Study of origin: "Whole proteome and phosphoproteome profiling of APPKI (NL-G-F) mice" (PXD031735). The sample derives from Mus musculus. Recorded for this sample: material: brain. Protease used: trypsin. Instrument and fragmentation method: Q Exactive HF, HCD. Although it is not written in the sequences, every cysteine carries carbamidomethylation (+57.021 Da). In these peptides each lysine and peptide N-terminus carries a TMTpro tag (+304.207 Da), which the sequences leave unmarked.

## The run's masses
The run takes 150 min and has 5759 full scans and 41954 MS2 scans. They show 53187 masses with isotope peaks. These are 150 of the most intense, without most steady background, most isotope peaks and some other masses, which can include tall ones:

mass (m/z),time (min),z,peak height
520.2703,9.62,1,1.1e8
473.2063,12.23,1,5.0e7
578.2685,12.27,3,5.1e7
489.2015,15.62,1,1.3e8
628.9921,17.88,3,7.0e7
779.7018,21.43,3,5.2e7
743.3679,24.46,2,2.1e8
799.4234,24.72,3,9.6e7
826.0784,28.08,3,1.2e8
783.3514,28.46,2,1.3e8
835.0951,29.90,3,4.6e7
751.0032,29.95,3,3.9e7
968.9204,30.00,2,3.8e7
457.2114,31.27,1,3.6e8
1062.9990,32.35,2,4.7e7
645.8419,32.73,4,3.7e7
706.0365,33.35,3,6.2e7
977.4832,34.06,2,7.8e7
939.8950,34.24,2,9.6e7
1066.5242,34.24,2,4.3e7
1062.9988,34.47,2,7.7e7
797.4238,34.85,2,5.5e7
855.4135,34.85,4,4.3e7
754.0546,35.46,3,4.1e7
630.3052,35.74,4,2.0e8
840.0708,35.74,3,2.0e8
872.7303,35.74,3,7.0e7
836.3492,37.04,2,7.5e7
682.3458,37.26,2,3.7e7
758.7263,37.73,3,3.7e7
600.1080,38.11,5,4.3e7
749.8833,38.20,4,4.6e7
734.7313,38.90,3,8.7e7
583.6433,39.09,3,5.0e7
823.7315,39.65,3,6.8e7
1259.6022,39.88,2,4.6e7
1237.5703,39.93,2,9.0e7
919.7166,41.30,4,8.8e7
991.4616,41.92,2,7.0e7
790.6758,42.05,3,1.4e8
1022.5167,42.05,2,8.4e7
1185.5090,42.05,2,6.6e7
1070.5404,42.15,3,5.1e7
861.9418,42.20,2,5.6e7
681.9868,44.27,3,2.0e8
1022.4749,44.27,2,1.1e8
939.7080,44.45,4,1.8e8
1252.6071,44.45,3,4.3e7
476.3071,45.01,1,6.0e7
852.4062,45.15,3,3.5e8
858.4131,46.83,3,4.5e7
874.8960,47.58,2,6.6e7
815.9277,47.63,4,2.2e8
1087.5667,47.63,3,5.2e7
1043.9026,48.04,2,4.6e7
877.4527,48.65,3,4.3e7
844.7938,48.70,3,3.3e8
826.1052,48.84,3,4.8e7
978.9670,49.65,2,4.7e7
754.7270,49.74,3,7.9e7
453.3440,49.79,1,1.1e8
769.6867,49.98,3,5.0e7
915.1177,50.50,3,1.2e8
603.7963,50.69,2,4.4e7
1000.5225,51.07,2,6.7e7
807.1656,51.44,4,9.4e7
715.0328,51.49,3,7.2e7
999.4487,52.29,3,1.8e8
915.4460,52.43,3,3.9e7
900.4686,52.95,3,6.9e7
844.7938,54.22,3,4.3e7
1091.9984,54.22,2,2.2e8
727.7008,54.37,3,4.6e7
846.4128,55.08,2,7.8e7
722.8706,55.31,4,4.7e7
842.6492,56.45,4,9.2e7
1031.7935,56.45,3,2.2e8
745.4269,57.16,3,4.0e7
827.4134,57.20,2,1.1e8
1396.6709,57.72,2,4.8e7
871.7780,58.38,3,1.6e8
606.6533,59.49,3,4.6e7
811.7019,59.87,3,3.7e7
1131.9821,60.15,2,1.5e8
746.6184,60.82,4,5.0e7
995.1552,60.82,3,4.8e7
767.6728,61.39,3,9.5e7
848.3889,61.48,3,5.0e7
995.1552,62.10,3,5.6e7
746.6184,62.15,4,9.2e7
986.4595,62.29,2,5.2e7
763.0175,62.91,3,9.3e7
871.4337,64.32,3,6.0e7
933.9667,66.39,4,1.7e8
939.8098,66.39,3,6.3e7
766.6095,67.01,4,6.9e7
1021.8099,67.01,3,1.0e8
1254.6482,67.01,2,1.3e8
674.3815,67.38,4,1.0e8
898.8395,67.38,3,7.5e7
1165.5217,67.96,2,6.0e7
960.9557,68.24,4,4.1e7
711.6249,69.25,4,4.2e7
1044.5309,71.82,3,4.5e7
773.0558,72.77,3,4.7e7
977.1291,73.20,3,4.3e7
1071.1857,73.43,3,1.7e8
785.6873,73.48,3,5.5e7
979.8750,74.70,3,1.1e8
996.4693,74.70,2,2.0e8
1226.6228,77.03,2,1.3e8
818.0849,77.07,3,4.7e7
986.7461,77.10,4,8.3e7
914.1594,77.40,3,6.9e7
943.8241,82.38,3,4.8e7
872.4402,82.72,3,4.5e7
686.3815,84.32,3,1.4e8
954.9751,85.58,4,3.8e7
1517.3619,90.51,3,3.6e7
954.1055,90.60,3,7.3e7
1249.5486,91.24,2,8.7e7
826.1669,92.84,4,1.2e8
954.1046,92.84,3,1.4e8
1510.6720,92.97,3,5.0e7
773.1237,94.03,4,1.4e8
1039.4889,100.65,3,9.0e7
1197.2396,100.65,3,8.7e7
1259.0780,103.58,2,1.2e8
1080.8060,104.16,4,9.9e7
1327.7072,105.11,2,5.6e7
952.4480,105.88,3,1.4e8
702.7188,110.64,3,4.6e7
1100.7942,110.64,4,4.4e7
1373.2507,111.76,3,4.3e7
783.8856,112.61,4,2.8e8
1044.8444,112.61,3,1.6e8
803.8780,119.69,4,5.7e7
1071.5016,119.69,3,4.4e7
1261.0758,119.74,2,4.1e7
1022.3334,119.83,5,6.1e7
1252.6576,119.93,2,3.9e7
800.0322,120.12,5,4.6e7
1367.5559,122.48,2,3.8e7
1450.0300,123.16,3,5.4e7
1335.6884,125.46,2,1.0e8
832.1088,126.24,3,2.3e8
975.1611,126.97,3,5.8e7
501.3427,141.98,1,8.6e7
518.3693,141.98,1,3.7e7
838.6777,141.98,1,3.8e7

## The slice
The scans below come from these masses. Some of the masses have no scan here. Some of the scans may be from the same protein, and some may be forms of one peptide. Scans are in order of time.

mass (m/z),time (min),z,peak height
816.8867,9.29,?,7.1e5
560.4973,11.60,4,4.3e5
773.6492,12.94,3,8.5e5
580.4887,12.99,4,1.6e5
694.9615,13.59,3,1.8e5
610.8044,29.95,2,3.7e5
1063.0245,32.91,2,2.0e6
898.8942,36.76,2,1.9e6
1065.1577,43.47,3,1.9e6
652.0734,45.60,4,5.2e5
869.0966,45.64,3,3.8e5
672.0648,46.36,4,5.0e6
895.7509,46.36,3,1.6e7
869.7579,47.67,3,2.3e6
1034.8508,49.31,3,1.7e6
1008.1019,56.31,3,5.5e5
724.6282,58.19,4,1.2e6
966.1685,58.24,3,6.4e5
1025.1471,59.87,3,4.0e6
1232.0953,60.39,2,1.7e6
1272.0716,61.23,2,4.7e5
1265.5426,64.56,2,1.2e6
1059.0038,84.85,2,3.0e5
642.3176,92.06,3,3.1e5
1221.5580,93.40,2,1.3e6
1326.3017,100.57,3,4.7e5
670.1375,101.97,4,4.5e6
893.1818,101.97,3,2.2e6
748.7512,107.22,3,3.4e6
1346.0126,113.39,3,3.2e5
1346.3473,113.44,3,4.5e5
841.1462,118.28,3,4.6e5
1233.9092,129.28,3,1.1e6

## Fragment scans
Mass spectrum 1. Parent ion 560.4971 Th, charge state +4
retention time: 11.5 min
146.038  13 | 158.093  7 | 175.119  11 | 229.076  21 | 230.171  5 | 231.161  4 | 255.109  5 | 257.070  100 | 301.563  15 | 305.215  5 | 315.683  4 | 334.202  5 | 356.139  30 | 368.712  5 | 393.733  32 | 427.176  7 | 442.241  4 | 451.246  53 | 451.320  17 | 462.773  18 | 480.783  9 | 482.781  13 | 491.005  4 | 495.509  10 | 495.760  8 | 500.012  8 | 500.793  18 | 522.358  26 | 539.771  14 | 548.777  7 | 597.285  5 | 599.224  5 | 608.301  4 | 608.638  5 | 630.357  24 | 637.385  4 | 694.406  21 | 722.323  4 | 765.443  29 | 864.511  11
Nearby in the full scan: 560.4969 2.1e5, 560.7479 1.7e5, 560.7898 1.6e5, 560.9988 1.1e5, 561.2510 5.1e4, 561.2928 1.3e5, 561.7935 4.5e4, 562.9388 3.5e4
Suggested sequence: RHS(ph)SGS(ph)M(ox)DDRPSISAR (toss-up, 45%); alternatively RHS(ph)S(ph)GSM(ox)DDRPSISAR (toss-up, 40%); alternatively RHSS(ph)GS(ph)M(ox)DDRPSISAR (long shot, 5%)
The doubt is over which residue is modified.
Interpreted peaks under the best match: y1+ (175.119); y6+ (630.357); y6++ (315.683); y7++ (393.733); y8++ (451.246); b1++ (231.161); y1-NH3+ (158.093); y8-H2O++ (442.241); b3-H3PO4++ (334.202); cleaved tag (305.215)

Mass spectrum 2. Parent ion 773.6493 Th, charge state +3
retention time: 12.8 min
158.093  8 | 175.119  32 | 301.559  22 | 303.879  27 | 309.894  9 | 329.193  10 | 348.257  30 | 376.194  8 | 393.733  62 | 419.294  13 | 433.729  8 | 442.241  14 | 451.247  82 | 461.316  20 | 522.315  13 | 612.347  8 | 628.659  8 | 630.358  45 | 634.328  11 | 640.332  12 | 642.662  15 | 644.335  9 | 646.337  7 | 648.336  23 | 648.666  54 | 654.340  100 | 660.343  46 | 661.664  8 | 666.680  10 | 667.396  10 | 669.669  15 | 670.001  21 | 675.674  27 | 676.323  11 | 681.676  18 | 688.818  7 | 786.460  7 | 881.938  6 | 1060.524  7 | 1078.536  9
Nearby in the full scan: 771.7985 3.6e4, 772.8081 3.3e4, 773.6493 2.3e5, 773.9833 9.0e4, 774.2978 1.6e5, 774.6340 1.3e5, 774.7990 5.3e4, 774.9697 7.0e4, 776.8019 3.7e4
Suggested sequence: RHS(ph)S(ph)GS(ph)M(ox)DDRPSISAR (very likely, 85%); alternatively something else (long shot, 15%)
Interpreted peaks: y1+ (175.119); y6+ (630.358); y7+ (786.460); y7++ (393.733); y8++ (451.247); b1+ (461.316); y1-NH3+ (158.093); y6-H2O+ (612.347); y8-H2O++ (442.241); b3-H3PO4+ (667.396)

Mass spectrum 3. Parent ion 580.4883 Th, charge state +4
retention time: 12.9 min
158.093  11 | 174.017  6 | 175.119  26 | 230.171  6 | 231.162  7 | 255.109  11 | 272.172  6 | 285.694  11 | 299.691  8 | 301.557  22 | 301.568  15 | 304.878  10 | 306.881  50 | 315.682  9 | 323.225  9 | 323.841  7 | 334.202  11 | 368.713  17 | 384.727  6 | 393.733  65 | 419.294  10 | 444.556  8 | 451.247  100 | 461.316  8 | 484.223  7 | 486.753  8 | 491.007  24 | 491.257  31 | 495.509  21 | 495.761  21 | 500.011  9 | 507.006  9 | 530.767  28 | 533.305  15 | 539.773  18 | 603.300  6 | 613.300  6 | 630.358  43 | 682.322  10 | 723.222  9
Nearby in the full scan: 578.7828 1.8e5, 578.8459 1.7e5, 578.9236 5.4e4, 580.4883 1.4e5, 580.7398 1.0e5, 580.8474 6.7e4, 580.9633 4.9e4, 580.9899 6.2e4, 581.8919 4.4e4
The same neutral mass as scan 2, at another charge and at about the same time. The peaks in common include scan 2's b1+, y1+, y6+, y7++ and y8++.
Suggested sequence: RHS(ph)S(ph)GS(ph)M(ox)DDRPSISAR (near certain, 98%)
Interpreted peaks: y1+ (175.119); y5+ (533.305); y6+ (630.358); y6++ (315.682); y7++ (393.733); y8++ (451.247); b1+ (461.316); b1++ (231.162); b2++ (299.691); y1-NH3+ (158.093); y7-H2O++ (384.727); b3-H3PO4++ (334.202)

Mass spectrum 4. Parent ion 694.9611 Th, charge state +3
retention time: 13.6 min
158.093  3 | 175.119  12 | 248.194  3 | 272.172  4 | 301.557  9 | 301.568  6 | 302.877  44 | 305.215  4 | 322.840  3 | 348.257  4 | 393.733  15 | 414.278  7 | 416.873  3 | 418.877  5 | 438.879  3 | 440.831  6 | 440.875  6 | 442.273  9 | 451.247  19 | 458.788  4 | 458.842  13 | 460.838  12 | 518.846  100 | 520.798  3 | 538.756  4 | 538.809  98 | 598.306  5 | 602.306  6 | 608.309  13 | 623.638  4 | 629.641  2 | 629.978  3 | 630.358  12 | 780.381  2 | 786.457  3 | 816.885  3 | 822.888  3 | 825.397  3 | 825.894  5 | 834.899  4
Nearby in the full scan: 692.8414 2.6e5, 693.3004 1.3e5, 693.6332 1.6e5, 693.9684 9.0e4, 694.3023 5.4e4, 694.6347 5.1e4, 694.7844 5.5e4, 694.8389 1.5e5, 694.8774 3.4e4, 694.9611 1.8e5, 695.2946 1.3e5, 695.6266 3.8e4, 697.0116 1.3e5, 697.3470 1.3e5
Suggested sequence: HS(ph)SGS(ph)M(ox)DDRPSISAR (long shot, 35%); alternatively HS(ph)S(ph)GSM(ox)DDRPSISAR (long shot, 35%); alternatively HSS(ph)GS(ph)M(ox)DDRPSISAR (long shot, 25%)
The doubt is over which residue is modified.
Interpreted peaks under the best match: y1+ (175.119); y6+ (630.358); y7+ (786.457); y7++ (393.733); y8++ (451.247); b1+ (442.273); y1-NH3+ (158.093); a1+ (414.278); cleaved tag (305.215)

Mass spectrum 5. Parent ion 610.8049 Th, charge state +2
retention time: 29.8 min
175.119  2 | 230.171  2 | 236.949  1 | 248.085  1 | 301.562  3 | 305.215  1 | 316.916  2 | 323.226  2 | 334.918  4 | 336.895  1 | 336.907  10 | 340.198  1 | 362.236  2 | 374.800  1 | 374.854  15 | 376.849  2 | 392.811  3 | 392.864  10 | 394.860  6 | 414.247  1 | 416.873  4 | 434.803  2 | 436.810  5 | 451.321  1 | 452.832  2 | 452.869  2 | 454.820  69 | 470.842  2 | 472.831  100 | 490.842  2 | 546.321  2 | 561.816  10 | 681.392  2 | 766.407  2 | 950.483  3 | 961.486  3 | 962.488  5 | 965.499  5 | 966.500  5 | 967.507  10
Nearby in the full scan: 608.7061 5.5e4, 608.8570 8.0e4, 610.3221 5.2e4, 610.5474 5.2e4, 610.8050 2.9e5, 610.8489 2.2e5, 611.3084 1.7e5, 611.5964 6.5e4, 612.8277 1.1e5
Suggested sequence: GPSYGLS(ph)R (very likely, 90%)
Interpreted peaks: y1+ (175.119); b1+ (362.236); b3+ (546.321); b5+ (766.407); y4-H3PO4+ (414.247); precursor-H3PO4++ (561.816); cleaved tag (305.215)

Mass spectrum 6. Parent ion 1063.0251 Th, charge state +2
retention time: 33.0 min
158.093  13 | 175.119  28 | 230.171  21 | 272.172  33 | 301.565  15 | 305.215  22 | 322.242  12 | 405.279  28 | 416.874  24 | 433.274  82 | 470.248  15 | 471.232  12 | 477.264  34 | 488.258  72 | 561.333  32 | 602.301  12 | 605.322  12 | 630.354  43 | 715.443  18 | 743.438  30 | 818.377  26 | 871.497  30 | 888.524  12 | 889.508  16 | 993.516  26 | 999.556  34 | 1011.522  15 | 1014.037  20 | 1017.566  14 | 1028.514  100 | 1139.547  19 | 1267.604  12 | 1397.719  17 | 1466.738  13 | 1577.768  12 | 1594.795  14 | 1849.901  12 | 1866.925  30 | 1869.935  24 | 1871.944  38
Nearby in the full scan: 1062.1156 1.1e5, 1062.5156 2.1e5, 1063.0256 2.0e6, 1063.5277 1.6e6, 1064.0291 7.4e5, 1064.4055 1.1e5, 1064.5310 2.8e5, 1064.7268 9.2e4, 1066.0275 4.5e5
Suggested sequence: QQSLQQPLS(ph)QN(deam)QQGR (likely, 75%); alternatively QQSLQQPLS(ph)Q(deam)NQQGR (long shot, 15%)
Interpreted peaks under the best match: y1+ (175.119); y4+ (488.258); b1+ (433.274); b2+ (561.333); b5+ (889.508); b6+ (1017.566); y1-NH3+ (158.093); y4-H2O+ (470.248); y4-NH3+ (471.232); y13-H3PO4+ (1466.738); y14-H3PO4+ (1594.795); b3-H2O+ (630.354); b4-H2O+ (743.438); b5-H2O+ (871.497); b6-H2O+ (999.556); a1+ (405.279); precursor-H3PO4++ (1014.037); cleaved tag (305.215)

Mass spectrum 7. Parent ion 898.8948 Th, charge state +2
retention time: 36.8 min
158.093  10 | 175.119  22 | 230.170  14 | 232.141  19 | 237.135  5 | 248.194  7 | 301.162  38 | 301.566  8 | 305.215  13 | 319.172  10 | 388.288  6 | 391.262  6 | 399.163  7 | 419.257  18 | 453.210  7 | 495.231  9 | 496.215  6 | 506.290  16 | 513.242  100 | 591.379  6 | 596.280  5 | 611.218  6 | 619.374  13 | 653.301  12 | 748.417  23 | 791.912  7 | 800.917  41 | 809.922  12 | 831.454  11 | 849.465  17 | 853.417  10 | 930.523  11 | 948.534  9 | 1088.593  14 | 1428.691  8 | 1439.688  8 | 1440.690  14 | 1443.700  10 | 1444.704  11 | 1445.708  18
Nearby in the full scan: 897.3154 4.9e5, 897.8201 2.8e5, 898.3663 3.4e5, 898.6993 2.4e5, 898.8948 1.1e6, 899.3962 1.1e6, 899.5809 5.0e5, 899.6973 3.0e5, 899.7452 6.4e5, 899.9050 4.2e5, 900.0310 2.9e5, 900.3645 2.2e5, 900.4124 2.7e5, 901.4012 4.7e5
Suggested sequence: NSLETVGT(ph)PDS(ph)GR (near certain, 99%)
Interpreted peaks: y1+ (175.119); y2+ (232.141); y5+ (611.218); b1+ (419.257); b2+ (506.290); b3+ (619.374); b4+ (748.417); b5+ (849.465); b6+ (948.534); y1-NH3+ (158.093); y3-H3PO4+ (301.162); y5-H3PO4+ (513.242); b5-H2O+ (831.454); b6-H2O+ (930.523); b8-H3PO4+ (1088.593); a1+ (391.262); a3+ (591.379); cleaved tag (305.215)

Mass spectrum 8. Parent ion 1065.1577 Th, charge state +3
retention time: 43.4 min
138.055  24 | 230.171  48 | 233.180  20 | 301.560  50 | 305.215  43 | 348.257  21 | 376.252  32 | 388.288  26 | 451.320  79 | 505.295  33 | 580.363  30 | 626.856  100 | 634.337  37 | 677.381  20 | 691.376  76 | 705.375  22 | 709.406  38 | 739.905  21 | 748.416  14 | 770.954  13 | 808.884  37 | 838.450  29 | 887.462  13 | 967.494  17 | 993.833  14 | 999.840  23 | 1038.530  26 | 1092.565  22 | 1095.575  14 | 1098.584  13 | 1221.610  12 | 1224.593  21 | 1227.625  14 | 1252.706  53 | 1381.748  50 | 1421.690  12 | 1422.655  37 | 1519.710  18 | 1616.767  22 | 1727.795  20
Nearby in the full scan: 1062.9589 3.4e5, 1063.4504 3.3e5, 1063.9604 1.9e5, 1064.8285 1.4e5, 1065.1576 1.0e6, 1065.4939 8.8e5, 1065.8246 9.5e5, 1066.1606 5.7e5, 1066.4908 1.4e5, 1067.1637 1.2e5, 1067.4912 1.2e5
Suggested sequence: MSDTEENPLEESRESGEMEEEK (long shot, 25%); alternatively GT(ph)TTANHT(ph)M(ox)SSGVN(deam)TRYPEQGAK (long shot, 5%); alternatively something else (likely, 70%)
Interpreted peaks under the best match: y1+ (451.320); y2+ (580.363); y3+ (709.406); y4+ (838.450); y8-H2O+ (1224.593); cleaved tag (305.215)

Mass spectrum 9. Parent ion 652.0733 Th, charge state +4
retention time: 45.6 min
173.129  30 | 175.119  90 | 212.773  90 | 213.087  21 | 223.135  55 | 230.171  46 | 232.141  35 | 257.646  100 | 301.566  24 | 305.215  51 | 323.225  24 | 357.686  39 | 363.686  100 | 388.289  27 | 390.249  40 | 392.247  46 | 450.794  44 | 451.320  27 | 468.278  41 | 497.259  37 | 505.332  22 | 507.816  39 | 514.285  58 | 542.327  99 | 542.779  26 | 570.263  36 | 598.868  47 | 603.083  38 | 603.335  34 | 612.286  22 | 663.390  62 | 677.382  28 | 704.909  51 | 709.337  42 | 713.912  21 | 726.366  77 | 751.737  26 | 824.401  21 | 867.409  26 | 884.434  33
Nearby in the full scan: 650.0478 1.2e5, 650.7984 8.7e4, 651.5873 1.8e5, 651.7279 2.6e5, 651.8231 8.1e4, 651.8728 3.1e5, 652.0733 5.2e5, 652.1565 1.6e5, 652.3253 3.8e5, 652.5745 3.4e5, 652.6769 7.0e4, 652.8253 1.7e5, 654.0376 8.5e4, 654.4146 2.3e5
Suggested sequence: YKNS(ph)LETVGTPDS(ph)GRGR (near certain, 99%)
Interpreted peaks: y1+ (175.119); y2+ (232.141); y4++ (223.135); b1+ (468.278); b2++ (450.794); b3++ (507.816); y5-H3PO4+ (514.285); y5-H3PO4++ (257.646); y7-H3PO4+ (726.366); y7-H3PO4++ (363.686); y9-H3PO4+ (884.434); y11-H3PO4++ (542.779); b4-H3PO4++ (542.327); b5-H3PO4++ (598.868); b6-H3PO4++ (663.390); b7-H3PO4++ (713.912); int. PD (213.087); cleaved tag (305.215)

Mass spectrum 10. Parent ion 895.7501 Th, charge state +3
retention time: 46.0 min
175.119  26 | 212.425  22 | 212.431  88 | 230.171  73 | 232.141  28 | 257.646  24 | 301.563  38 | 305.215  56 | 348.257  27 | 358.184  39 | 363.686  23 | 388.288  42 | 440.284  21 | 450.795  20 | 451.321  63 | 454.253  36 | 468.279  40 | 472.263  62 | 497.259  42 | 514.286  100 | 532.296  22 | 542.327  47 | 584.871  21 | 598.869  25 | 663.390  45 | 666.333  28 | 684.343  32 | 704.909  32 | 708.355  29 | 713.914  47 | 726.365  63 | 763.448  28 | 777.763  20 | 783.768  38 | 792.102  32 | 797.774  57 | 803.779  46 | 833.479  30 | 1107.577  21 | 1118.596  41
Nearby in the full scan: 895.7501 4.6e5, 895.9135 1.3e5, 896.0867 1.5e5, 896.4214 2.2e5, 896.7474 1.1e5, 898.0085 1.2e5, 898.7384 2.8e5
Against scan 9, this peptide measures about 79.96 Da heavier. Shared peaks include scan 9's b1+, b2++, y1+ and y2+.
Suggested sequence: YKNS(ph)LETVGT(ph)PDS(ph)GRGR (very likely, 95%)
Interpreted peaks: y1+ (175.119); y2+ (232.141); b1+ (468.279); b2++ (450.795); y5-H3PO4+ (514.286); y5-H3PO4++ (257.646); y7-H3PO4+ (726.365); y7-H3PO4++ (363.686); b4-H3PO4++ (542.327); b5-H3PO4++ (598.869); b6-H3PO4++ (663.390); b7-H3PO4++ (713.914); b8-H3PO4++ (763.448); a1+ (440.284); cleaved tag (305.215)

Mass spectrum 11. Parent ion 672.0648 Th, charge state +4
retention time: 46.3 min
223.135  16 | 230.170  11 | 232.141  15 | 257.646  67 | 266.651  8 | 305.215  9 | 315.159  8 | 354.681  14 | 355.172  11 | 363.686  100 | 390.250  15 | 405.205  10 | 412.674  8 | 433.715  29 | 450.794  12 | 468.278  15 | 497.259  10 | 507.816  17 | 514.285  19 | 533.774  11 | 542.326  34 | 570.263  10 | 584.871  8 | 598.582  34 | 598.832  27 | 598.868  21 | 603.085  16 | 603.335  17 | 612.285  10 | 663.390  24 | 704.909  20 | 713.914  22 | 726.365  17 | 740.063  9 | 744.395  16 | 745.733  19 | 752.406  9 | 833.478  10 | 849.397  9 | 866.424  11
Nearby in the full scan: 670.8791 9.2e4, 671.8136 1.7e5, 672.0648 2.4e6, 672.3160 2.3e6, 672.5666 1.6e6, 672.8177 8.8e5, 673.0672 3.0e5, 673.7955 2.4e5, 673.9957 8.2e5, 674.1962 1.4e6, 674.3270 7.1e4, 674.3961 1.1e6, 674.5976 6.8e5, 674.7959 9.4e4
Same neutral mass as scan 10, at another charge and at about the same time. Recurring here: that scan's b1+, b2++ and y2+.
Suggested sequence: YKNS(ph)LETVGT(ph)PDS(ph)GRGR (very likely, 90%); alternatively YKNS(ph)LET(ph)VGTPDS(ph)GRGR (long shot, 5%)
The doubt is over which residue is modified.
Interpreted peaks under the best match: y2+ (232.141); y4++ (223.135); y7++ (412.674); b1+ (468.278); b2++ (450.794); b3++ (507.816); y5-H3PO4+ (514.285); y5-H3PO4++ (257.646); y6-H3PO4++ (315.159); y7-H3PO4+ (726.365); y7-H3PO4++ (363.686); b4-H3PO4++ (542.326); b5-H3PO4++ (598.868); b6-H3PO4++ (663.390); b7-H3PO4++ (713.914); cleaved tag (305.215)

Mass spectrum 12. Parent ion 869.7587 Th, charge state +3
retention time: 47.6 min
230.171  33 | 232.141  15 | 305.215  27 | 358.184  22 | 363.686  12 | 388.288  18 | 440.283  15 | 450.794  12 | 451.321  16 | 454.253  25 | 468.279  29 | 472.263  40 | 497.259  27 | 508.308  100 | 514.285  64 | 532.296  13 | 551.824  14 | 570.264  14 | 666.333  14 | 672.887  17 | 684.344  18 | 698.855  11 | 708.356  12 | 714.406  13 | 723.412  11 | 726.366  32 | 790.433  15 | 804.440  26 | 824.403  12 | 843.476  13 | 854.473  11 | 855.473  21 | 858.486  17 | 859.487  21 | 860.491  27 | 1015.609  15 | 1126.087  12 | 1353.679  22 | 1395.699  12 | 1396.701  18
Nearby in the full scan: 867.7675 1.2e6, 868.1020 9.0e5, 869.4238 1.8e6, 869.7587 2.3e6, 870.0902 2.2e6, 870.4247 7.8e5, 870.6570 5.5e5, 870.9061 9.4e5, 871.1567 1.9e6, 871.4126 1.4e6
Suggested sequence: YKN(deam)S(ph)LET(ph)VGTPDSGRGR at M+1 (long shot, 20%); alternatively YKNSLETVGT(ph)PDS(ph)GRGR at M+2 (long shot, 15%); alternatively something else (likely, 65%)
Interpreted peaks under the best match: y2+ (232.141); y5+ (532.296); b1+ (468.279); b2++ (450.794); b3+ (1015.609); b3++ (508.308); y5-H2O+ (514.285); y7-H2O+ (726.366); y7-H2O++ (363.686); a1+ (440.283); int. SGRG (358.184); int. PDSGRG (570.264); cleaved tag (305.215)

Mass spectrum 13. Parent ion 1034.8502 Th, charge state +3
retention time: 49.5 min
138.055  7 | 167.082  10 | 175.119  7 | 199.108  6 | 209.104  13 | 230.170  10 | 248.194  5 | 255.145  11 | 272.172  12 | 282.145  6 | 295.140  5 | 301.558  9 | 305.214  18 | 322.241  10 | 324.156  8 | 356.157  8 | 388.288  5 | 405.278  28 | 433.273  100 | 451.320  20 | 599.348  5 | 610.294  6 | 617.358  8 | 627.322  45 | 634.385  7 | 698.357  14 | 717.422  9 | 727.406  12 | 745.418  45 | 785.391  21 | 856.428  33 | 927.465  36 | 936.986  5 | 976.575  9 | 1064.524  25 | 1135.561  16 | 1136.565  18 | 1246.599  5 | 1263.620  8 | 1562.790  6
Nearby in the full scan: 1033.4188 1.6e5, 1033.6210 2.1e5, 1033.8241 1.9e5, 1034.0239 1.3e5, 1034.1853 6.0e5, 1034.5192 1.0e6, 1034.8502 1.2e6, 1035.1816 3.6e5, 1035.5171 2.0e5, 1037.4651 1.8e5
Suggested sequence: QPSQPTTS(ph)QSLGQLQAHAASAPGSNPR at M+2 (long shot, 25%); alternatively QPSQPTT(ph)SQSLGQLQAHAASAPGSNPR at M+2 (long shot, 25%); alternatively QPSQPT(ph)TSQSLGQLQAHAASAPGSNPR at M+2 (long shot, 20%); alternatively QPSQPTTSQS(ph)LGQLQAHAASAPGSNPR at M+2 (long shot, 20%)
The doubt is over which residue is modified.
Interpreted peaks under the best match: y1+ (175.119); y2+ (272.172); y6+ (627.322); y7+ (698.357); y8+ (785.391); y9+ (856.428); y10+ (927.465); y11+ (1064.524); y12+ (1135.561); y13+ (1263.620); b1+ (433.273); b3+ (617.358); b4+ (745.418); y2-NH3+ (255.145); y6-NH3+ (610.294); y13-NH3+ (1246.599); b3-H2O+ (599.348); b4-H2O+ (727.406); a1+ (405.278); a4+ (717.422); int. PT (199.108); int. AH (209.104); int. PGSN (356.157); cleaved tag (305.214); y12+ M+1 (1136.565)

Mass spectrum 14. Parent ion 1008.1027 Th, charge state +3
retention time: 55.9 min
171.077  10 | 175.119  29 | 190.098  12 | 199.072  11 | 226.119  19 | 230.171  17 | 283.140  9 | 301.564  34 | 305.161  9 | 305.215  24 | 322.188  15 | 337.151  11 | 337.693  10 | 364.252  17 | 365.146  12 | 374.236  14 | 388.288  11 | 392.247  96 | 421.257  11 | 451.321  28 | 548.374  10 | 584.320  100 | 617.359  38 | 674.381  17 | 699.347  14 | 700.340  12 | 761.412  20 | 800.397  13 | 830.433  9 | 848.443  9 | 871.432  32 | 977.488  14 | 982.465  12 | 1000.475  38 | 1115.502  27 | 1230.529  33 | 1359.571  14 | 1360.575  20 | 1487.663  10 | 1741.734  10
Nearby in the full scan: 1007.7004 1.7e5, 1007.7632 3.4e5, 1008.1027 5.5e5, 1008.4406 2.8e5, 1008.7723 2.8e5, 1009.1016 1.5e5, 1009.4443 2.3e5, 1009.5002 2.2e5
Suggested sequence: SPQGSSES(ph)TSSDKEDDEATDYV (long shot, 20%); alternatively SPQGSSESTS(ph)SDKEDDEATDYV (long shot, 15%); alternatively SPQGSSEST(ph)SSDKEDDEATDYV (long shot, 15%); alternatively SPQGSSESTSSDKEDDEAT(ph)DYV (long shot, 15%); alternatively something else (long shot, 35%)
The doubt is over which residue is modified.
Interpreted peaks under the best match: b1+ (392.247); b3+ (617.359); b4+ (674.381); b5+ (761.412); b6+ (848.443); b7+ (977.488); b6-H2O+ (830.433); a1+ (364.252); int. PQG (283.140); cleaved tag (305.215)

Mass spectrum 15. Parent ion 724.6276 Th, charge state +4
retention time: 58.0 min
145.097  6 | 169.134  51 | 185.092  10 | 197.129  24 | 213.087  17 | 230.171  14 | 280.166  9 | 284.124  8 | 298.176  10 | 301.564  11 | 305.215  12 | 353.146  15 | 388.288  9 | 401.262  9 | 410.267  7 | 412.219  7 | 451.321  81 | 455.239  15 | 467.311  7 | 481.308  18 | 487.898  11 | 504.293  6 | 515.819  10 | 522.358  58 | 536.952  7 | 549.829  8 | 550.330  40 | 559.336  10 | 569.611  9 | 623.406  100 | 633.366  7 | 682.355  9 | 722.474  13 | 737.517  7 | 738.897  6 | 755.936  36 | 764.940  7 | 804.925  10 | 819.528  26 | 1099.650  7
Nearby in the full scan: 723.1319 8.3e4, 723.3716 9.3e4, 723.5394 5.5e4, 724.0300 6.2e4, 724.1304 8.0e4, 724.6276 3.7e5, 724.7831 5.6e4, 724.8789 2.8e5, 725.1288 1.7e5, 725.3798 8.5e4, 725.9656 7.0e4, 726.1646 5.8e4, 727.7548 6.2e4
Suggested sequence: KSHS(ph)SPSLNPDAS(ph)PVTAK (long shot, 35%); alternatively KSHSS(ph)PSLNPDAS(ph)PVTAK (long shot, 25%); alternatively KSHS(ph)SPS(ph)LNPDASPVTAK (long shot, 20%); alternatively KSHSS(ph)PS(ph)LNPDASPVTAK (long shot, 10%); alternatively something else (long shot, 10%)
The doubt is over which residue is modified.
Interpreted peaks under the best match: y1+ (451.321); y2+ (522.358); y3+ (623.406); y4+ (722.474); y5+ (819.528); y5++ (410.267); b1+ (737.517); b3++ (481.308); y5-H2O++ (401.262); b4-H3PO4++ (515.819); b5-H3PO4++ (559.336); b9-H3PO4++ (764.940); b9-H2O++ (804.925); int. PV-CO (169.134); int. SP (185.092); int. PV (197.129); int. PD (213.087); int. PSL-H2O (280.166); int. PDA (284.124); int. PSL (298.176); int. PSLN (412.219); cleaved tag (305.215)

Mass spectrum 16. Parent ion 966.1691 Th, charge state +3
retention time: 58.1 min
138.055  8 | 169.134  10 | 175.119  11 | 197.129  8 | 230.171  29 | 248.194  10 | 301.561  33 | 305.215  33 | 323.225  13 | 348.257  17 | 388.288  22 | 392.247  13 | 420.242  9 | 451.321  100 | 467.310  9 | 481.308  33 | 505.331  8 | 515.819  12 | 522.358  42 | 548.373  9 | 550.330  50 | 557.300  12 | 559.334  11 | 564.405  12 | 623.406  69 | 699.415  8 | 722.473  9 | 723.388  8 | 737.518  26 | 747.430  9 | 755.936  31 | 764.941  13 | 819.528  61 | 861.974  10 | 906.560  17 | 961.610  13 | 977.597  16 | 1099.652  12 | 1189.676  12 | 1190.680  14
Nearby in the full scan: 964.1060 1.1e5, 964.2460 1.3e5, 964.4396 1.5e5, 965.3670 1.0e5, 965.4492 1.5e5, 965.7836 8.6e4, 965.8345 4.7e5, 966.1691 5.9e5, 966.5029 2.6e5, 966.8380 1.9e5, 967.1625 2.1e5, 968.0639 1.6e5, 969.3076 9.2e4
Suggested sequence: KSHS(ph)SPS(ph)LNPDASPVTAK at M+1 (likely, 65%); alternatively KSHSS(ph)PS(ph)LNPDASPVTAK at M+1 (long shot, 20%); alternatively KSHS(ph)S(ph)PSLNPDASPVTAK at M+1 (long shot, 10%)
The doubt is over which residue is modified.
Interpreted peaks under the best match: y1+ (451.321); y2+ (522.358); y3+ (623.406); y4+ (722.473); y5+ (819.528); y6+ (906.560); y7+ (977.597); y9+ (1189.676); b1+ (737.518); b3+ (961.610); b3++ (481.308); y2-NH3+ (505.331); b4-H3PO4++ (515.819); b5-H3PO4++ (559.334); int. PV-CO (169.134); int. PV (197.129); cleaved tag (305.215); y9+ M+1 (1190.680)

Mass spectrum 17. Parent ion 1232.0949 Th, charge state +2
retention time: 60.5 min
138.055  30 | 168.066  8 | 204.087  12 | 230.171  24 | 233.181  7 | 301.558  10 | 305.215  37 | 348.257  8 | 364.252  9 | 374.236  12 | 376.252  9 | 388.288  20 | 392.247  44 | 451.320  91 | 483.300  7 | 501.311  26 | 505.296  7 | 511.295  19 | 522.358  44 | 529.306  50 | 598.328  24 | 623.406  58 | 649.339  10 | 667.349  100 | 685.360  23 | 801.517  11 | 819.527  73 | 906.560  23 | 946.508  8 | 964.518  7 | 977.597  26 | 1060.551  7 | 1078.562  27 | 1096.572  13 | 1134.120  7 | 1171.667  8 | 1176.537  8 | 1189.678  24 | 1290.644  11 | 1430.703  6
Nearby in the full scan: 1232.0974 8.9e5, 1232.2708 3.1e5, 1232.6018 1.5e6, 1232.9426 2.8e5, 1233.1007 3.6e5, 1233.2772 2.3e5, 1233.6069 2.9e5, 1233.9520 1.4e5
Suggested sequence: SHSS(ph)PS(ph)LNPDASPVTAK (likely, 65%); alternatively SHS(ph)SPS(ph)LNPDASPVTAK (long shot, 30%)
The doubt is over which residue is modified.
Interpreted peaks under the best match: y1+ (451.320); y2+ (522.358); y3+ (623.406); y5+ (819.527); y6+ (906.560); y7+ (977.597); y9+ (1189.678); b1+ (392.247); b2+ (529.306); y5-H2O+ (801.517); y9-H2O+ (1171.667); b2-H2O+ (511.295); b3-H2O+ (598.328); b4-H3PO4+ (685.360); b8-H3PO4+ (1176.537); a1+ (364.252); a2+ (501.311); cleaved tag (305.215)

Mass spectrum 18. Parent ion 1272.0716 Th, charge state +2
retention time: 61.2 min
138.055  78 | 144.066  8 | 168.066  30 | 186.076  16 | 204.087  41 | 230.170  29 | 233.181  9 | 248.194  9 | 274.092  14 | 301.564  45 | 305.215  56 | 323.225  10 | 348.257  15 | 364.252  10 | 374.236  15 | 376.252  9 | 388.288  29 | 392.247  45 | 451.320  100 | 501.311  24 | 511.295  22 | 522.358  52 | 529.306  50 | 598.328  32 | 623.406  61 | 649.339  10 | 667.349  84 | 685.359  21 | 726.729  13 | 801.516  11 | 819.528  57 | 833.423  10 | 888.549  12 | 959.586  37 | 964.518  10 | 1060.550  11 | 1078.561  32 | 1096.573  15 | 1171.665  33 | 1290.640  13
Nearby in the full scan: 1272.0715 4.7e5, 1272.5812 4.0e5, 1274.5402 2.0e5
Suggested sequence: SHSS(ph)PS(ph)LNPDAS(ph)PVTAK (toss-up, 55%); alternatively SHS(ph)SPS(ph)LNPDAS(ph)PVTAK (long shot, 30%); alternatively something else (long shot, 15%)
The doubt is over which residue is modified.
Interpreted peaks under the best match: y1+ (451.320); y2+ (522.358); y3+ (623.406); y5+ (819.528); b1+ (392.247); b2+ (529.306); y5-H2O+ (801.516); y6-H3PO4+ (888.549); y7-H3PO4+ (959.586); y9-H3PO4+ (1171.665); b2-H2O+ (511.295); b3-H2O+ (598.328); b4-H3PO4+ (685.359); a1+ (364.252); a2+ (501.311); cleaved tag (305.215)

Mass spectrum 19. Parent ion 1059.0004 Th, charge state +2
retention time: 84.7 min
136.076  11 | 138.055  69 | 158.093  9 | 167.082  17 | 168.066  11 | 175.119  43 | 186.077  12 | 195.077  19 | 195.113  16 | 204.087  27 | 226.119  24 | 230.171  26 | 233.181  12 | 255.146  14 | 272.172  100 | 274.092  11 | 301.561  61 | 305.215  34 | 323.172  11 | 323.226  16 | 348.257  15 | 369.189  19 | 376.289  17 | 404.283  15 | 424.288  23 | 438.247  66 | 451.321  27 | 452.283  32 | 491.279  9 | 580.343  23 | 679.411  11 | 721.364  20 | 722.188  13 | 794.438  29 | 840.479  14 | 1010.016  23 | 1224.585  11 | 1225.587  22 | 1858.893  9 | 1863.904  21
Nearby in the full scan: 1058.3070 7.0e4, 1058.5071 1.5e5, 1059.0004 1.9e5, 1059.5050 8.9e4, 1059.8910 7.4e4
Suggested sequence: FQVDISSSEGPEPS(ph)PR at M+1 (very likely, 90%)
Interpreted peaks: y1+ (175.119); y2+ (272.172); b1+ (452.283); b2+ (580.343); b3+ (679.411); b4+ (794.438); y1-NH3+ (158.093); y2-NH3+ (255.146); y4-H3PO4+ (438.247); y7-H3PO4+ (721.364); y12-H3PO4+ (1224.585); a1+ (424.288); cleaved tag (305.215); y12-H3PO4+ M+1 (1225.587)

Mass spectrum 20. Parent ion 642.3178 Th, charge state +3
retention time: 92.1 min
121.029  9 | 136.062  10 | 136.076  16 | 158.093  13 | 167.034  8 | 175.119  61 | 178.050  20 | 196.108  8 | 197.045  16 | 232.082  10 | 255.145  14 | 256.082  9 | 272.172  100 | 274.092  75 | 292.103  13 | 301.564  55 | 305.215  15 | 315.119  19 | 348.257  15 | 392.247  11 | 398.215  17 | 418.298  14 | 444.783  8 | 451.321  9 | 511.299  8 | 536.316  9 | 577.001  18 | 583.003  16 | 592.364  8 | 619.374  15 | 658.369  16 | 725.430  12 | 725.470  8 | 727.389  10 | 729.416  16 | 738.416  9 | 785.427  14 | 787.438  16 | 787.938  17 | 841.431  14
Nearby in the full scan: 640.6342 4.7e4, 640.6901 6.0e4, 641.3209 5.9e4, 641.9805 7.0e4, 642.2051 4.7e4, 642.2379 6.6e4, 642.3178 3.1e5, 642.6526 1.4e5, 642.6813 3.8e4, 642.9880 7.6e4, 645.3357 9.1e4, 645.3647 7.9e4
Suggested sequence: LNSIRNS(ph)FLGS(ph)PR (near certain, 98%)
Interpreted peaks: y1+ (175.119); y2+ (272.172); b1+ (418.298); b3+ (619.374); b5++ (444.783); y1-NH3+ (158.093); y2-NH3+ (255.145); y4-H3PO4+ (398.215); y5-H3PO4+ (511.299); y6-H3PO4+ (658.369); b7-H3PO4++ (536.316); cleaved tag (305.215)

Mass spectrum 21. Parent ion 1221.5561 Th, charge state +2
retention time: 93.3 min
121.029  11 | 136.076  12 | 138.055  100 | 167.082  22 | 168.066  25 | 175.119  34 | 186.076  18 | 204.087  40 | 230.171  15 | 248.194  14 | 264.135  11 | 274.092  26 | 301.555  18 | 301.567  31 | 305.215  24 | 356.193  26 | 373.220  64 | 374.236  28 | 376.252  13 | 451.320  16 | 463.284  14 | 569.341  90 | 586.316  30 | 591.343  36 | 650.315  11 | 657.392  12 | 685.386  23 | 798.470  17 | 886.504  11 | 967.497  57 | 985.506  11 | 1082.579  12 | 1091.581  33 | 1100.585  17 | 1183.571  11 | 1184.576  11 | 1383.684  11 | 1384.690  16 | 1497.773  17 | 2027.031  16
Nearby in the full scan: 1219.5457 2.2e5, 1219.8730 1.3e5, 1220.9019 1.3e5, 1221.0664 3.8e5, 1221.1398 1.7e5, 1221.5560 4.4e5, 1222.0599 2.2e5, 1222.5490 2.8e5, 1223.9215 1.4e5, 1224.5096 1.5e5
Suggested sequence: S(ph)M(ox)EVLSITDAGSGGS(ph)PVPTR at M+1 (likely, 65%); alternatively S(ph)M(ox)EVLSITDAGS(ph)GGSPVPTR at M+1 (long shot, 5%); alternatively something else (long shot, 30%)
The doubt is over which residue is modified.
Interpreted peaks under the best match: y1+ (175.119); y3+ (373.220); y5+ (569.341); y3-NH3+ (356.193); y11-H3PO4+ (967.497); y13-H3PO4+ (1183.571); y15-H3PO4+ (1383.684); b3-H3PO4+ (650.315); cleaved tag (305.215); y13-H3PO4+ M+1 (1184.576); y15-H3PO4+ M+1 (1384.690)

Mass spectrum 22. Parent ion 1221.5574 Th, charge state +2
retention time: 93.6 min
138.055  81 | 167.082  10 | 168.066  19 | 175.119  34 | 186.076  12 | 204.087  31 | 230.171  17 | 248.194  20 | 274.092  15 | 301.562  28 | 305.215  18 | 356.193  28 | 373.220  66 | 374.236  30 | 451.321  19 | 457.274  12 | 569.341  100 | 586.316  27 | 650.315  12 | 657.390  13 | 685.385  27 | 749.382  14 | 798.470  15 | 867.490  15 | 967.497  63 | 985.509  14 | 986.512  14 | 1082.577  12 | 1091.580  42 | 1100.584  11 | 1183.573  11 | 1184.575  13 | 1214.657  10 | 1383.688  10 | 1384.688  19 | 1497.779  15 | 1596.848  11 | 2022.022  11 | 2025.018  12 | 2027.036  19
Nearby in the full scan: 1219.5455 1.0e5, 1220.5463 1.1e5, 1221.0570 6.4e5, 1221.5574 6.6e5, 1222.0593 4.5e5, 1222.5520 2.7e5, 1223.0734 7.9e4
Suggested sequence: S(ph)M(ox)EVLSITDAGSGGS(ph)PVPTR at M+1 (likely, 75%); alternatively S(ph)M(ox)EVLSITDAGS(ph)GGSPVPTR at M+1 (long shot, 10%); alternatively S(ph)M(ox)EVLSIT(ph)DAGSGGSPVPTR at M+1 (long shot, 5%)
The doubt is over which residue is modified.
Interpreted peaks under the best match: y1+ (175.119); y3+ (373.220); y5+ (569.341); y3-NH3+ (356.193); y11-H3PO4+ (967.497); y13-H3PO4+ (1183.573); y15-H3PO4+ (1383.688); b3-H3PO4+ (650.315); b4-H3PO4+ (749.382); cleaved tag (305.215); y13-H3PO4+ M+1 (1184.575); y15-H3PO4+ M+1 (1384.688)

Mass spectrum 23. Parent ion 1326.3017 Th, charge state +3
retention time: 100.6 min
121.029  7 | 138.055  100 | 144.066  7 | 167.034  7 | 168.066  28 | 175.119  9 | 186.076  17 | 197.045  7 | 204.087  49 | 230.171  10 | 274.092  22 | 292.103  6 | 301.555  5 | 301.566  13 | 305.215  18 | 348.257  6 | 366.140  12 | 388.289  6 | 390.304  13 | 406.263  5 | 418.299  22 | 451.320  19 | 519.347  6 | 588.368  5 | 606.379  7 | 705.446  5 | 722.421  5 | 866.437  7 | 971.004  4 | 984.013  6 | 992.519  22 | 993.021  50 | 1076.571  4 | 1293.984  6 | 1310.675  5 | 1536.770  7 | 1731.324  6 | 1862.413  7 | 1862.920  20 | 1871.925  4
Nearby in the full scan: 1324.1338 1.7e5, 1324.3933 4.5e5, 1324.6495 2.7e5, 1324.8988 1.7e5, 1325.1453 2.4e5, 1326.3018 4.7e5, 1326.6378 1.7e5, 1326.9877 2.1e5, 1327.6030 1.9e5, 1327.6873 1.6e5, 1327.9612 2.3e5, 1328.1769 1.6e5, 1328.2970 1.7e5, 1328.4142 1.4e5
Suggested sequence: ITSVSTGNLCTEEQS(ph)PPPRPEAYPIPTQTYTR at M+2 (long shot, 35%); alternatively ITSVS(ph)TGNLCTEEQSPPPRPEAYPIPTQTYTR at M+2 (long shot, 25%); alternatively ITSVST(ph)GNLCTEEQSPPPRPEAYPIPTQTYTR at M+2 (long shot, 15%); alternatively something else (long shot, 25%)
The doubt is over which residue is modified.
Interpreted peaks under the best match: y1+ (175.119); y7+ (866.437); y9+ (1076.571); y11+ (1310.675); y13+ (1536.770); y17++ (992.519); b1+ (418.299); b2+ (519.347); b3+ (606.379); b4+ (705.446); y17-NH3++ (984.013); b3-H2O+ (588.368); a1+ (390.304); cleaved tag (305.215); y17++ M+1 (993.021)

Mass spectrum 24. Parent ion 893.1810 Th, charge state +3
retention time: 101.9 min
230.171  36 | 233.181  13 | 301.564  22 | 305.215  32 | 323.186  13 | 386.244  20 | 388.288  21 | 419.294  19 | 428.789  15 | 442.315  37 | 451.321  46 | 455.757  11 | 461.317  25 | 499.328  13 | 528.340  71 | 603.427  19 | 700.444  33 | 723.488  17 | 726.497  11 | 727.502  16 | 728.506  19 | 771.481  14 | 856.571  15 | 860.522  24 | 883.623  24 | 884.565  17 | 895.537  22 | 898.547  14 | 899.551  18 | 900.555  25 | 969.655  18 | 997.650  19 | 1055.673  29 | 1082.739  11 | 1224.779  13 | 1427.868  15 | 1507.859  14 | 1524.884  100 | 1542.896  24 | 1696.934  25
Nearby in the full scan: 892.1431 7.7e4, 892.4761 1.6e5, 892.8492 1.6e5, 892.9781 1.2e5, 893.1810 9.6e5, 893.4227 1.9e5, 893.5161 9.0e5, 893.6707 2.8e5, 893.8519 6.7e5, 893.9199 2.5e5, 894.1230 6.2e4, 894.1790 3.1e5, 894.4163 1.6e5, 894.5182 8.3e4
Suggested sequence: RGIS(ph)ALLLNQGN(deam)GDKK (very likely, 90%)
Interpreted peaks: y1+ (451.321); y2+ (883.623); y2++ (442.315); y4+ (1055.673); y4++ (528.340); b1+ (461.317); b4-H3PO4+ (700.444); b5-H3PO4+ (771.481); b5-H3PO4++ (386.244); b6-H3PO4+ (884.565); b7-H3PO4+ (997.650); b7-H3PO4++ (499.328); b9-H3PO4+ (1224.779); b12-H3PO4+ (1524.884); b14-H3PO4+ (1696.934); a3+ (603.427); precursor-H3PO4+++ (860.522); cleaved tag (305.215)

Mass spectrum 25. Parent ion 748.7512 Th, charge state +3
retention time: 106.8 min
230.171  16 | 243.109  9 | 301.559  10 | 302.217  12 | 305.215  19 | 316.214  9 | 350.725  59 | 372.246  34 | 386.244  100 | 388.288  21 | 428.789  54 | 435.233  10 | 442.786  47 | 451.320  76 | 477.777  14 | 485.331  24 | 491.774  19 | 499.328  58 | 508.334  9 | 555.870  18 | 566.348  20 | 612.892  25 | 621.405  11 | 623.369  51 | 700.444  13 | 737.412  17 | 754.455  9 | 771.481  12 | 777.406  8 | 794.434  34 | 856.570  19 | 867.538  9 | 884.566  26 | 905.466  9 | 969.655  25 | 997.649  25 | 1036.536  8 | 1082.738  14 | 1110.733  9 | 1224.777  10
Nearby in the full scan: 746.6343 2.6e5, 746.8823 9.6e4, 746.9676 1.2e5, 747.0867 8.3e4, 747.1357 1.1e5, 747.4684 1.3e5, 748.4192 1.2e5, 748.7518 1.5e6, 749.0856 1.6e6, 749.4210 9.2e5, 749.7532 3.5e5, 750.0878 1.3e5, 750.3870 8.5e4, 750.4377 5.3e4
Suggested sequence: RGIS(ph)ALLLNQGNGDK (near certain, 99%)
Interpreted peaks: y1+ (451.320); y2+ (566.348); y3+ (623.369); y4+ (737.412); y5+ (794.434); y7+ (1036.536); b3++ (316.214); b5++ (435.233); b6++ (491.774); y5-NH3+ (777.406); y6-NH3+ (905.466); b4-H3PO4+ (700.444); b4-H3PO4++ (350.725); b5-H3PO4+ (771.481); b5-H3PO4++ (386.244); b6-H3PO4+ (884.566); b6-H3PO4++ (442.786); b7-H3PO4+ (997.649); b7-H3PO4++ (499.328); b8-H3PO4+ (1110.733); b8-H3PO4++ (555.870); b9-H3PO4+ (1224.777); b9-H3PO4++ (612.892); int. NQ (243.109); cleaved tag (305.215)

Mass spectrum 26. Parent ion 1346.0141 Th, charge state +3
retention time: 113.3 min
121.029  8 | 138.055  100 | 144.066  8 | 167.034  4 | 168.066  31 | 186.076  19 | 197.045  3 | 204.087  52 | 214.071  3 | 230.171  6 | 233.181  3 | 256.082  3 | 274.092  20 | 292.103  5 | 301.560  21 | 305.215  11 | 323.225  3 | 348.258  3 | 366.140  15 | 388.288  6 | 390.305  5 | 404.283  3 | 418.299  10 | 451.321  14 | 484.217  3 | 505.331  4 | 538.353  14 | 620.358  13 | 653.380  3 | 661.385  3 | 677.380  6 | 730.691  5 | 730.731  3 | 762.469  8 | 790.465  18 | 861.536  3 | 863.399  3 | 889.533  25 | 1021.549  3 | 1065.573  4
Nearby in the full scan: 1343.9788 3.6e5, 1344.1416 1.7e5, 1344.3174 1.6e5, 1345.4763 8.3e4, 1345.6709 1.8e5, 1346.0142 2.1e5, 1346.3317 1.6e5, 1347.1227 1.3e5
Suggested sequence: LSDGLVPSQGNIEHPTGGPPVVTAEDTS(ph)LEDSK at M+1 (toss-up, 40%); alternatively LSDGLVPSQGNIEHPTGGPPVVTAEDT(ph)SLEDSK at M+1 (long shot, 30%); alternatively LSDGLVPSQGNIEHPTGGPPVVT(ph)AEDTSLEDSK at M+1 (long shot, 10%); alternatively LSDGLVPS(ph)QGNIEHPTGGPPVVTAEDTSLEDSK at M+1 (long shot, 5%); alternatively something else (long shot, 15%)
The doubt is over which residue is modified.
Interpreted peaks under the best match: y1+ (451.321); y2+ (538.353); y3+ (653.380); b1+ (418.299); b2+ (505.331); b3+ (620.358); b4+ (677.380); b5+ (790.465); b6+ (889.533); y7-H3PO4+ (1065.573); a1+ (390.305); a5+ (762.469); a6+ (861.536); int. PSQGN (484.217); cleaved tag (305.215)

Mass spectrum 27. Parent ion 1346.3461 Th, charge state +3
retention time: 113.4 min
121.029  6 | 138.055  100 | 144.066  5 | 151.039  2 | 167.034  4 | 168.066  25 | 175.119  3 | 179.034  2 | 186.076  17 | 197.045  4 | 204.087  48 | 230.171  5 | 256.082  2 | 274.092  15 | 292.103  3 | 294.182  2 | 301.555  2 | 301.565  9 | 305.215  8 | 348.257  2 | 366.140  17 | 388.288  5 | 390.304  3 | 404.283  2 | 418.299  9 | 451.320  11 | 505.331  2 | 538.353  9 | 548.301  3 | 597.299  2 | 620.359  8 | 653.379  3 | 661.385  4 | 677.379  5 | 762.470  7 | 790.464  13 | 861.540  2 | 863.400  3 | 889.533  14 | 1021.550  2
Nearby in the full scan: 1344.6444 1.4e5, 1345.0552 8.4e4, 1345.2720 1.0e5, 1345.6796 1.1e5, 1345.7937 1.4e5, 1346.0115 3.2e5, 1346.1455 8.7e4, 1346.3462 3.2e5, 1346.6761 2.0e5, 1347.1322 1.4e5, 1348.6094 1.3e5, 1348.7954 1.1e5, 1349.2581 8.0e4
Suggested sequence: LSDGLVPSQGNIEHPTGGPPVVTAEDTS(ph)LEDSK at M+2 (long shot, 30%); alternatively LSDGLVPSQGNIEHPTGGPPVVTAEDT(ph)SLEDSK at M+2 (long shot, 20%); alternatively LSDGLVPSQGNIEHPTGGPPVVT(ph)AEDTSLEDSK at M+2 (long shot, 15%); alternatively LSDGLVPS(ph)QGNIEHPTGGPPVVTAEDTSLEDSK at M+2 (long shot, 10%); alternatively something else (long shot, 25%)
The doubt is over which residue is modified.
Interpreted peaks under the best match: y1+ (451.320); y2+ (538.353); y3+ (653.379); b1+ (418.299); b2+ (505.331); b3+ (620.359); b4+ (677.379); b5+ (790.464); b6+ (889.533); a1+ (390.304); a5+ (762.470); a6+ (861.540); cleaved tag (305.215)

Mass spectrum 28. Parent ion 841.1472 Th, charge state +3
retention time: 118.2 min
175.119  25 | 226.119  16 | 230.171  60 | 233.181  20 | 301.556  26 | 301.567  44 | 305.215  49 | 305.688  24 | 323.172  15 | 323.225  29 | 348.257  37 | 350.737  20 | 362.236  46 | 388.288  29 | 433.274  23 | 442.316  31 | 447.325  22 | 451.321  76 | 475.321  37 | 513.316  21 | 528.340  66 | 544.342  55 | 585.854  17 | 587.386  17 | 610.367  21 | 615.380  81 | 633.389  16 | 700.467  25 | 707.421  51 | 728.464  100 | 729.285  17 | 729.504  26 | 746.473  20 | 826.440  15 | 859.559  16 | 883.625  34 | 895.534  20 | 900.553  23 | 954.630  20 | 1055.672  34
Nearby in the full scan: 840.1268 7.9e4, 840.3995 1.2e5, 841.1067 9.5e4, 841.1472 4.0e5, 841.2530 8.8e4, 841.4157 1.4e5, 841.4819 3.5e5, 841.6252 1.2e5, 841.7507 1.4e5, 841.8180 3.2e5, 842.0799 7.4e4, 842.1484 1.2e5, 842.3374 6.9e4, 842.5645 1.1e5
Compared with scan 24, this peptide measures about 156.10 Da lighter. Shared peaks include that scan's y1+, y2+, y2++, y4+ and y4++.
Suggested sequence: GIS(ph)ALLLNQGN(deam)GDKK (very likely, 90%)
Interpreted peaks: y1+ (451.321); y2+ (883.625); y2++ (442.316); y4+ (1055.672); y4++ (528.340); y5++ (585.854); b1+ (362.236); b2+ (475.321); b5+ (826.440); b3-H3PO4+ (544.342); b4-H3PO4+ (615.380); b5-H3PO4+ (728.464); b7-H3PO4+ (954.630); a2+ (447.325); cleaved tag (305.215)

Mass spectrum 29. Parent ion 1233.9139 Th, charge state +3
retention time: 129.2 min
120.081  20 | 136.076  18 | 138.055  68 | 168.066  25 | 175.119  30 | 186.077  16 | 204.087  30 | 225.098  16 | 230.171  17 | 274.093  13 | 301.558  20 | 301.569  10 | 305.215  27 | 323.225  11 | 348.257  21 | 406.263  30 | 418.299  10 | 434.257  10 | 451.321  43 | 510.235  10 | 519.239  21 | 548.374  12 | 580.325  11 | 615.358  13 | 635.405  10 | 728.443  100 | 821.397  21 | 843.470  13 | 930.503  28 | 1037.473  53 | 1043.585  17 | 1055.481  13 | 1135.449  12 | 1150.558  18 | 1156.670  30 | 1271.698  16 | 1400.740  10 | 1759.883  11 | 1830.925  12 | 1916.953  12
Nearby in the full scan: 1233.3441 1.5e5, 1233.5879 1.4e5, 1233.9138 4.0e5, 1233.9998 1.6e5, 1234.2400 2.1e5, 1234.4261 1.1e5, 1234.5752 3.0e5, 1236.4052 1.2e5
Suggested sequence: TSSGS(ph)DTDIYSFHSATEQEDLLSDIQQAIR at M+1 (likely, 75%); alternatively TSSGSDT(ph)DIYSFHSATEQEDLLSDIQQAIR at M+1 (long shot, 20%)
The doubt is over which residue is modified.
Interpreted peaks under the best match: y1+ (175.119); y5+ (615.358); y6+ (728.443); y7+ (843.470); y8+ (930.503); y9+ (1043.585); y10+ (1156.670); y11+ (1271.698); y12+ (1400.740); y17+ (1916.953); b1+ (406.263); b3+ (580.325); b8+ (1135.449); b6-H3PO4+ (821.397); b8-H3PO4+ (1037.473); b9-H3PO4+ (1150.558); int. HS (225.098); immonium F (120.081); immonium Y (136.076); cleaved tag (305.215)

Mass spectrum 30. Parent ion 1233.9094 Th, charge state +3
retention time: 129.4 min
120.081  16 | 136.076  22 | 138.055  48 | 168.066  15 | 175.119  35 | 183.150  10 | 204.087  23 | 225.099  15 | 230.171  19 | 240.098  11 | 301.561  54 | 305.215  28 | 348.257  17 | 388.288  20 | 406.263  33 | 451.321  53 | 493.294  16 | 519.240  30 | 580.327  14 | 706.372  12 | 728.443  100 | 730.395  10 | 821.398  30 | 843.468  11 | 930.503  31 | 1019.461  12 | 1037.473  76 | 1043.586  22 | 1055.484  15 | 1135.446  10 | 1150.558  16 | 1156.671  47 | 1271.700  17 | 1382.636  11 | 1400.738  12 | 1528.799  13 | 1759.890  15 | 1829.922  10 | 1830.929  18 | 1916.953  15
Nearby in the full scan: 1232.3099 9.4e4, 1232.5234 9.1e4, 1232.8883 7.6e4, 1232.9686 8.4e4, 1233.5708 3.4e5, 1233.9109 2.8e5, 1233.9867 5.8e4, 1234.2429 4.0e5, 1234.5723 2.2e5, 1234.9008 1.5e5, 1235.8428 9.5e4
Suggested sequence: TSSGS(ph)DTDIYSFHSATEQEDLLSDIQQAIR at M+1 (likely, 80%); alternatively TSSGSDT(ph)DIYSFHSATEQEDLLSDIQQAIR at M+1 (long shot, 15%)
The doubt is over which residue is modified.
Interpreted peaks under the best match: y1+ (175.119); y6+ (728.443); y7+ (843.468); y8+ (930.503); y9+ (1043.586); y10+ (1156.671); y11+ (1271.700); y12+ (1400.738); y13+ (1528.799); y16+ (1829.922); y17+ (1916.953); b1+ (406.263); b2+ (493.294); b3+ (580.327); b8+ (1135.446); b5-H3PO4+ (706.372); b6-H3PO4+ (821.398); b8-H3PO4+ (1037.473); b9-H3PO4+ (1150.558); int. HS (225.099); immonium F (120.081); immonium Y (136.076); cleaved tag (305.215); y16+ M+1 (1830.929)

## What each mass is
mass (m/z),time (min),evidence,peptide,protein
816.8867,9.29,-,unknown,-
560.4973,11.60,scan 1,RHS(ph)SGS(ph)M(ox)DDRPSISAR (site uncertain),Sgsm1
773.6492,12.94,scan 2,RHS(ph)S(ph)GS(ph)M(ox)DDRPSISAR,Sgsm1
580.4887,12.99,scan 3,RHS(ph)S(ph)GS(ph)M(ox)DDRPSISAR,Sgsm1
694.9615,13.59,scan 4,HS(ph)SGS(ph)M(ox)DDRPSISAR (site uncertain),Sgsm1
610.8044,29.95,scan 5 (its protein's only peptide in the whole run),GPSYGLS(ph)R,Tagln2 (or a close relative) (rests on one peptide)
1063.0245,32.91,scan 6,QQSLQQPLS(ph)QN(deam)QQGR (uncertain),Syt7 (or a close relative)
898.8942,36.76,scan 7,NSLETVGT(ph)PDS(ph)GR,Syt7 (or a close relative)
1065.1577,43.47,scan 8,MSDTEENPLEESRESGEMEEEK (only a guess),-
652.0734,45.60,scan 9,YKNS(ph)LETVGTPDS(ph)GRGR,Syt7 (or a close relative)
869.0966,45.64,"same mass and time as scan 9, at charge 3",YKNS(ph)LETVGTPDS(ph)GRGR,Syt7 (or a close relative)
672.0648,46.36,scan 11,YKNS(ph)LETVGT(ph)PDS(ph)GRGR (site uncertain),Syt7 (or a close relative)
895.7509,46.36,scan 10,YKNS(ph)LETVGT(ph)PDS(ph)GRGR,Syt7 (or a close relative)
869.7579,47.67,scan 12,YKN(deam)S(ph)LET(ph)VGTPDSGRGR at M+1 (only a guess),"Syt7 (or a close relative), if the peptide is right"
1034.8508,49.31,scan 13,QPSQPTTS(ph)QSLGQLQAHAASAPGSNPR at M+2 (site uncertain),Syt7 (or a close relative)
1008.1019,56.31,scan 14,SPQGSSES(ph)TSSDKEDDEATDYV (only a guess),"Sgsm1, if the peptide is right"
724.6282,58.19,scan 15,KSHS(ph)SPSLNPDAS(ph)PVTAK (site uncertain),Psd3
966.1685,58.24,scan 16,KSHS(ph)SPS(ph)LNPDASPVTAK at M+1 (site uncertain),Psd3
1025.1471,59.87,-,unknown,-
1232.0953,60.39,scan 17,SHSS(ph)PS(ph)LNPDASPVTAK (site uncertain),Psd3
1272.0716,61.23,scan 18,SHSS(ph)PS(ph)LNPDAS(ph)PVTAK (site uncertain),Psd3
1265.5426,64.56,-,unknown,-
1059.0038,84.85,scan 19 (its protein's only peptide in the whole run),FQVDISSSEGPEPS(ph)PR at M+1,Brsk1 (rests on one peptide)
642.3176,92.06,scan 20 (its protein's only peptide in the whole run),LNSIRNS(ph)FLGS(ph)PR,Brsk1 (rests on one peptide)
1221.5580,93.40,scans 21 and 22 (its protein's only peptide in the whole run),S(ph)M(ox)EVLSITDAGSGGS(ph)PVPTR at M+1 (site uncertain),Brsk1 (rests on one peptide)
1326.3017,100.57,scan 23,ITSVSTGNLCTEEQS(ph)PPPRPEAYPIPTQTYTR at M+2 (only a guess),"Afdn, if the peptide is right"
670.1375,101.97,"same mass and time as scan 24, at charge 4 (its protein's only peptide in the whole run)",RGIS(ph)ALLLNQGN(deam)GDKK,Slc8a2 (rests on one peptide)
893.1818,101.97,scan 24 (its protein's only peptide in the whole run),RGIS(ph)ALLLNQGN(deam)GDKK,Slc8a2 (rests on one peptide)
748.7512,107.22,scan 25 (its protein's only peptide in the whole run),RGIS(ph)ALLLNQGNGDK,Slc8a2 (rests on one peptide)
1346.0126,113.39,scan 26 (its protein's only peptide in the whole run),LSDGLVPSQGNIEHPTGGPPVVTAEDTS(ph)LEDSK at M+1 (site uncertain),Ank3 (rests on one peptide)
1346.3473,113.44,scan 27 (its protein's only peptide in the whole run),LSDGLVPSQGNIEHPTGGPPVVTAEDTS(ph)LEDSK at M+2 (only a guess),"Ank3, if the peptide is right (rests on one peptide)"
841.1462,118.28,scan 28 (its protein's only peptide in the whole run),GIS(ph)ALLLNQGN(deam)GDKK,Slc8a2 (rests on one peptide)
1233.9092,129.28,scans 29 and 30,TSSGS(ph)DTDIYSFHSATEQEDLLSDIQQAIR at M+1 (site uncertain),Fmn2

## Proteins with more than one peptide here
- Scans 1, 2, 3 and 4: 2 peptides of Small G protein signaling modulator 1 (Sgsm1, Q8BPQ7). These scans cover residues 227-242 of its 1093 residues. Scan 14 may belong here too.
- Scans 6, 7, 9, 10, 11 and 13: 4 peptides of Isoform 4 of Synaptotagmin-7 (Syt7, Q9R0N7-4). These scans cover residues 49-65 and 105-146 of its 567 residues. Each could also come from a close relative. Scan 12 may belong here too.
- Scans 15, 16, 17 and 18: 2 peptides of PH and SEC7 domain-containing protein 3 (Psd3, Q2PFD7). These scans cover residues 997-1014 of its 1037 residues.
- Scans 19, 20 and 22: 3 peptides of Serine/threonine-protein kinase BRSK1 (Brsk1, Q5RJI5). These scans cover residues 399-418, 553-565 and 663-678 of its 778 residues. Scan 21 may belong here too.
- Scans 24, 25 and 28: 3 peptides of Sodium/calcium exchanger 2 (Slc8a2, Q8K596). These scans cover residues 619-634 of its 921 residues.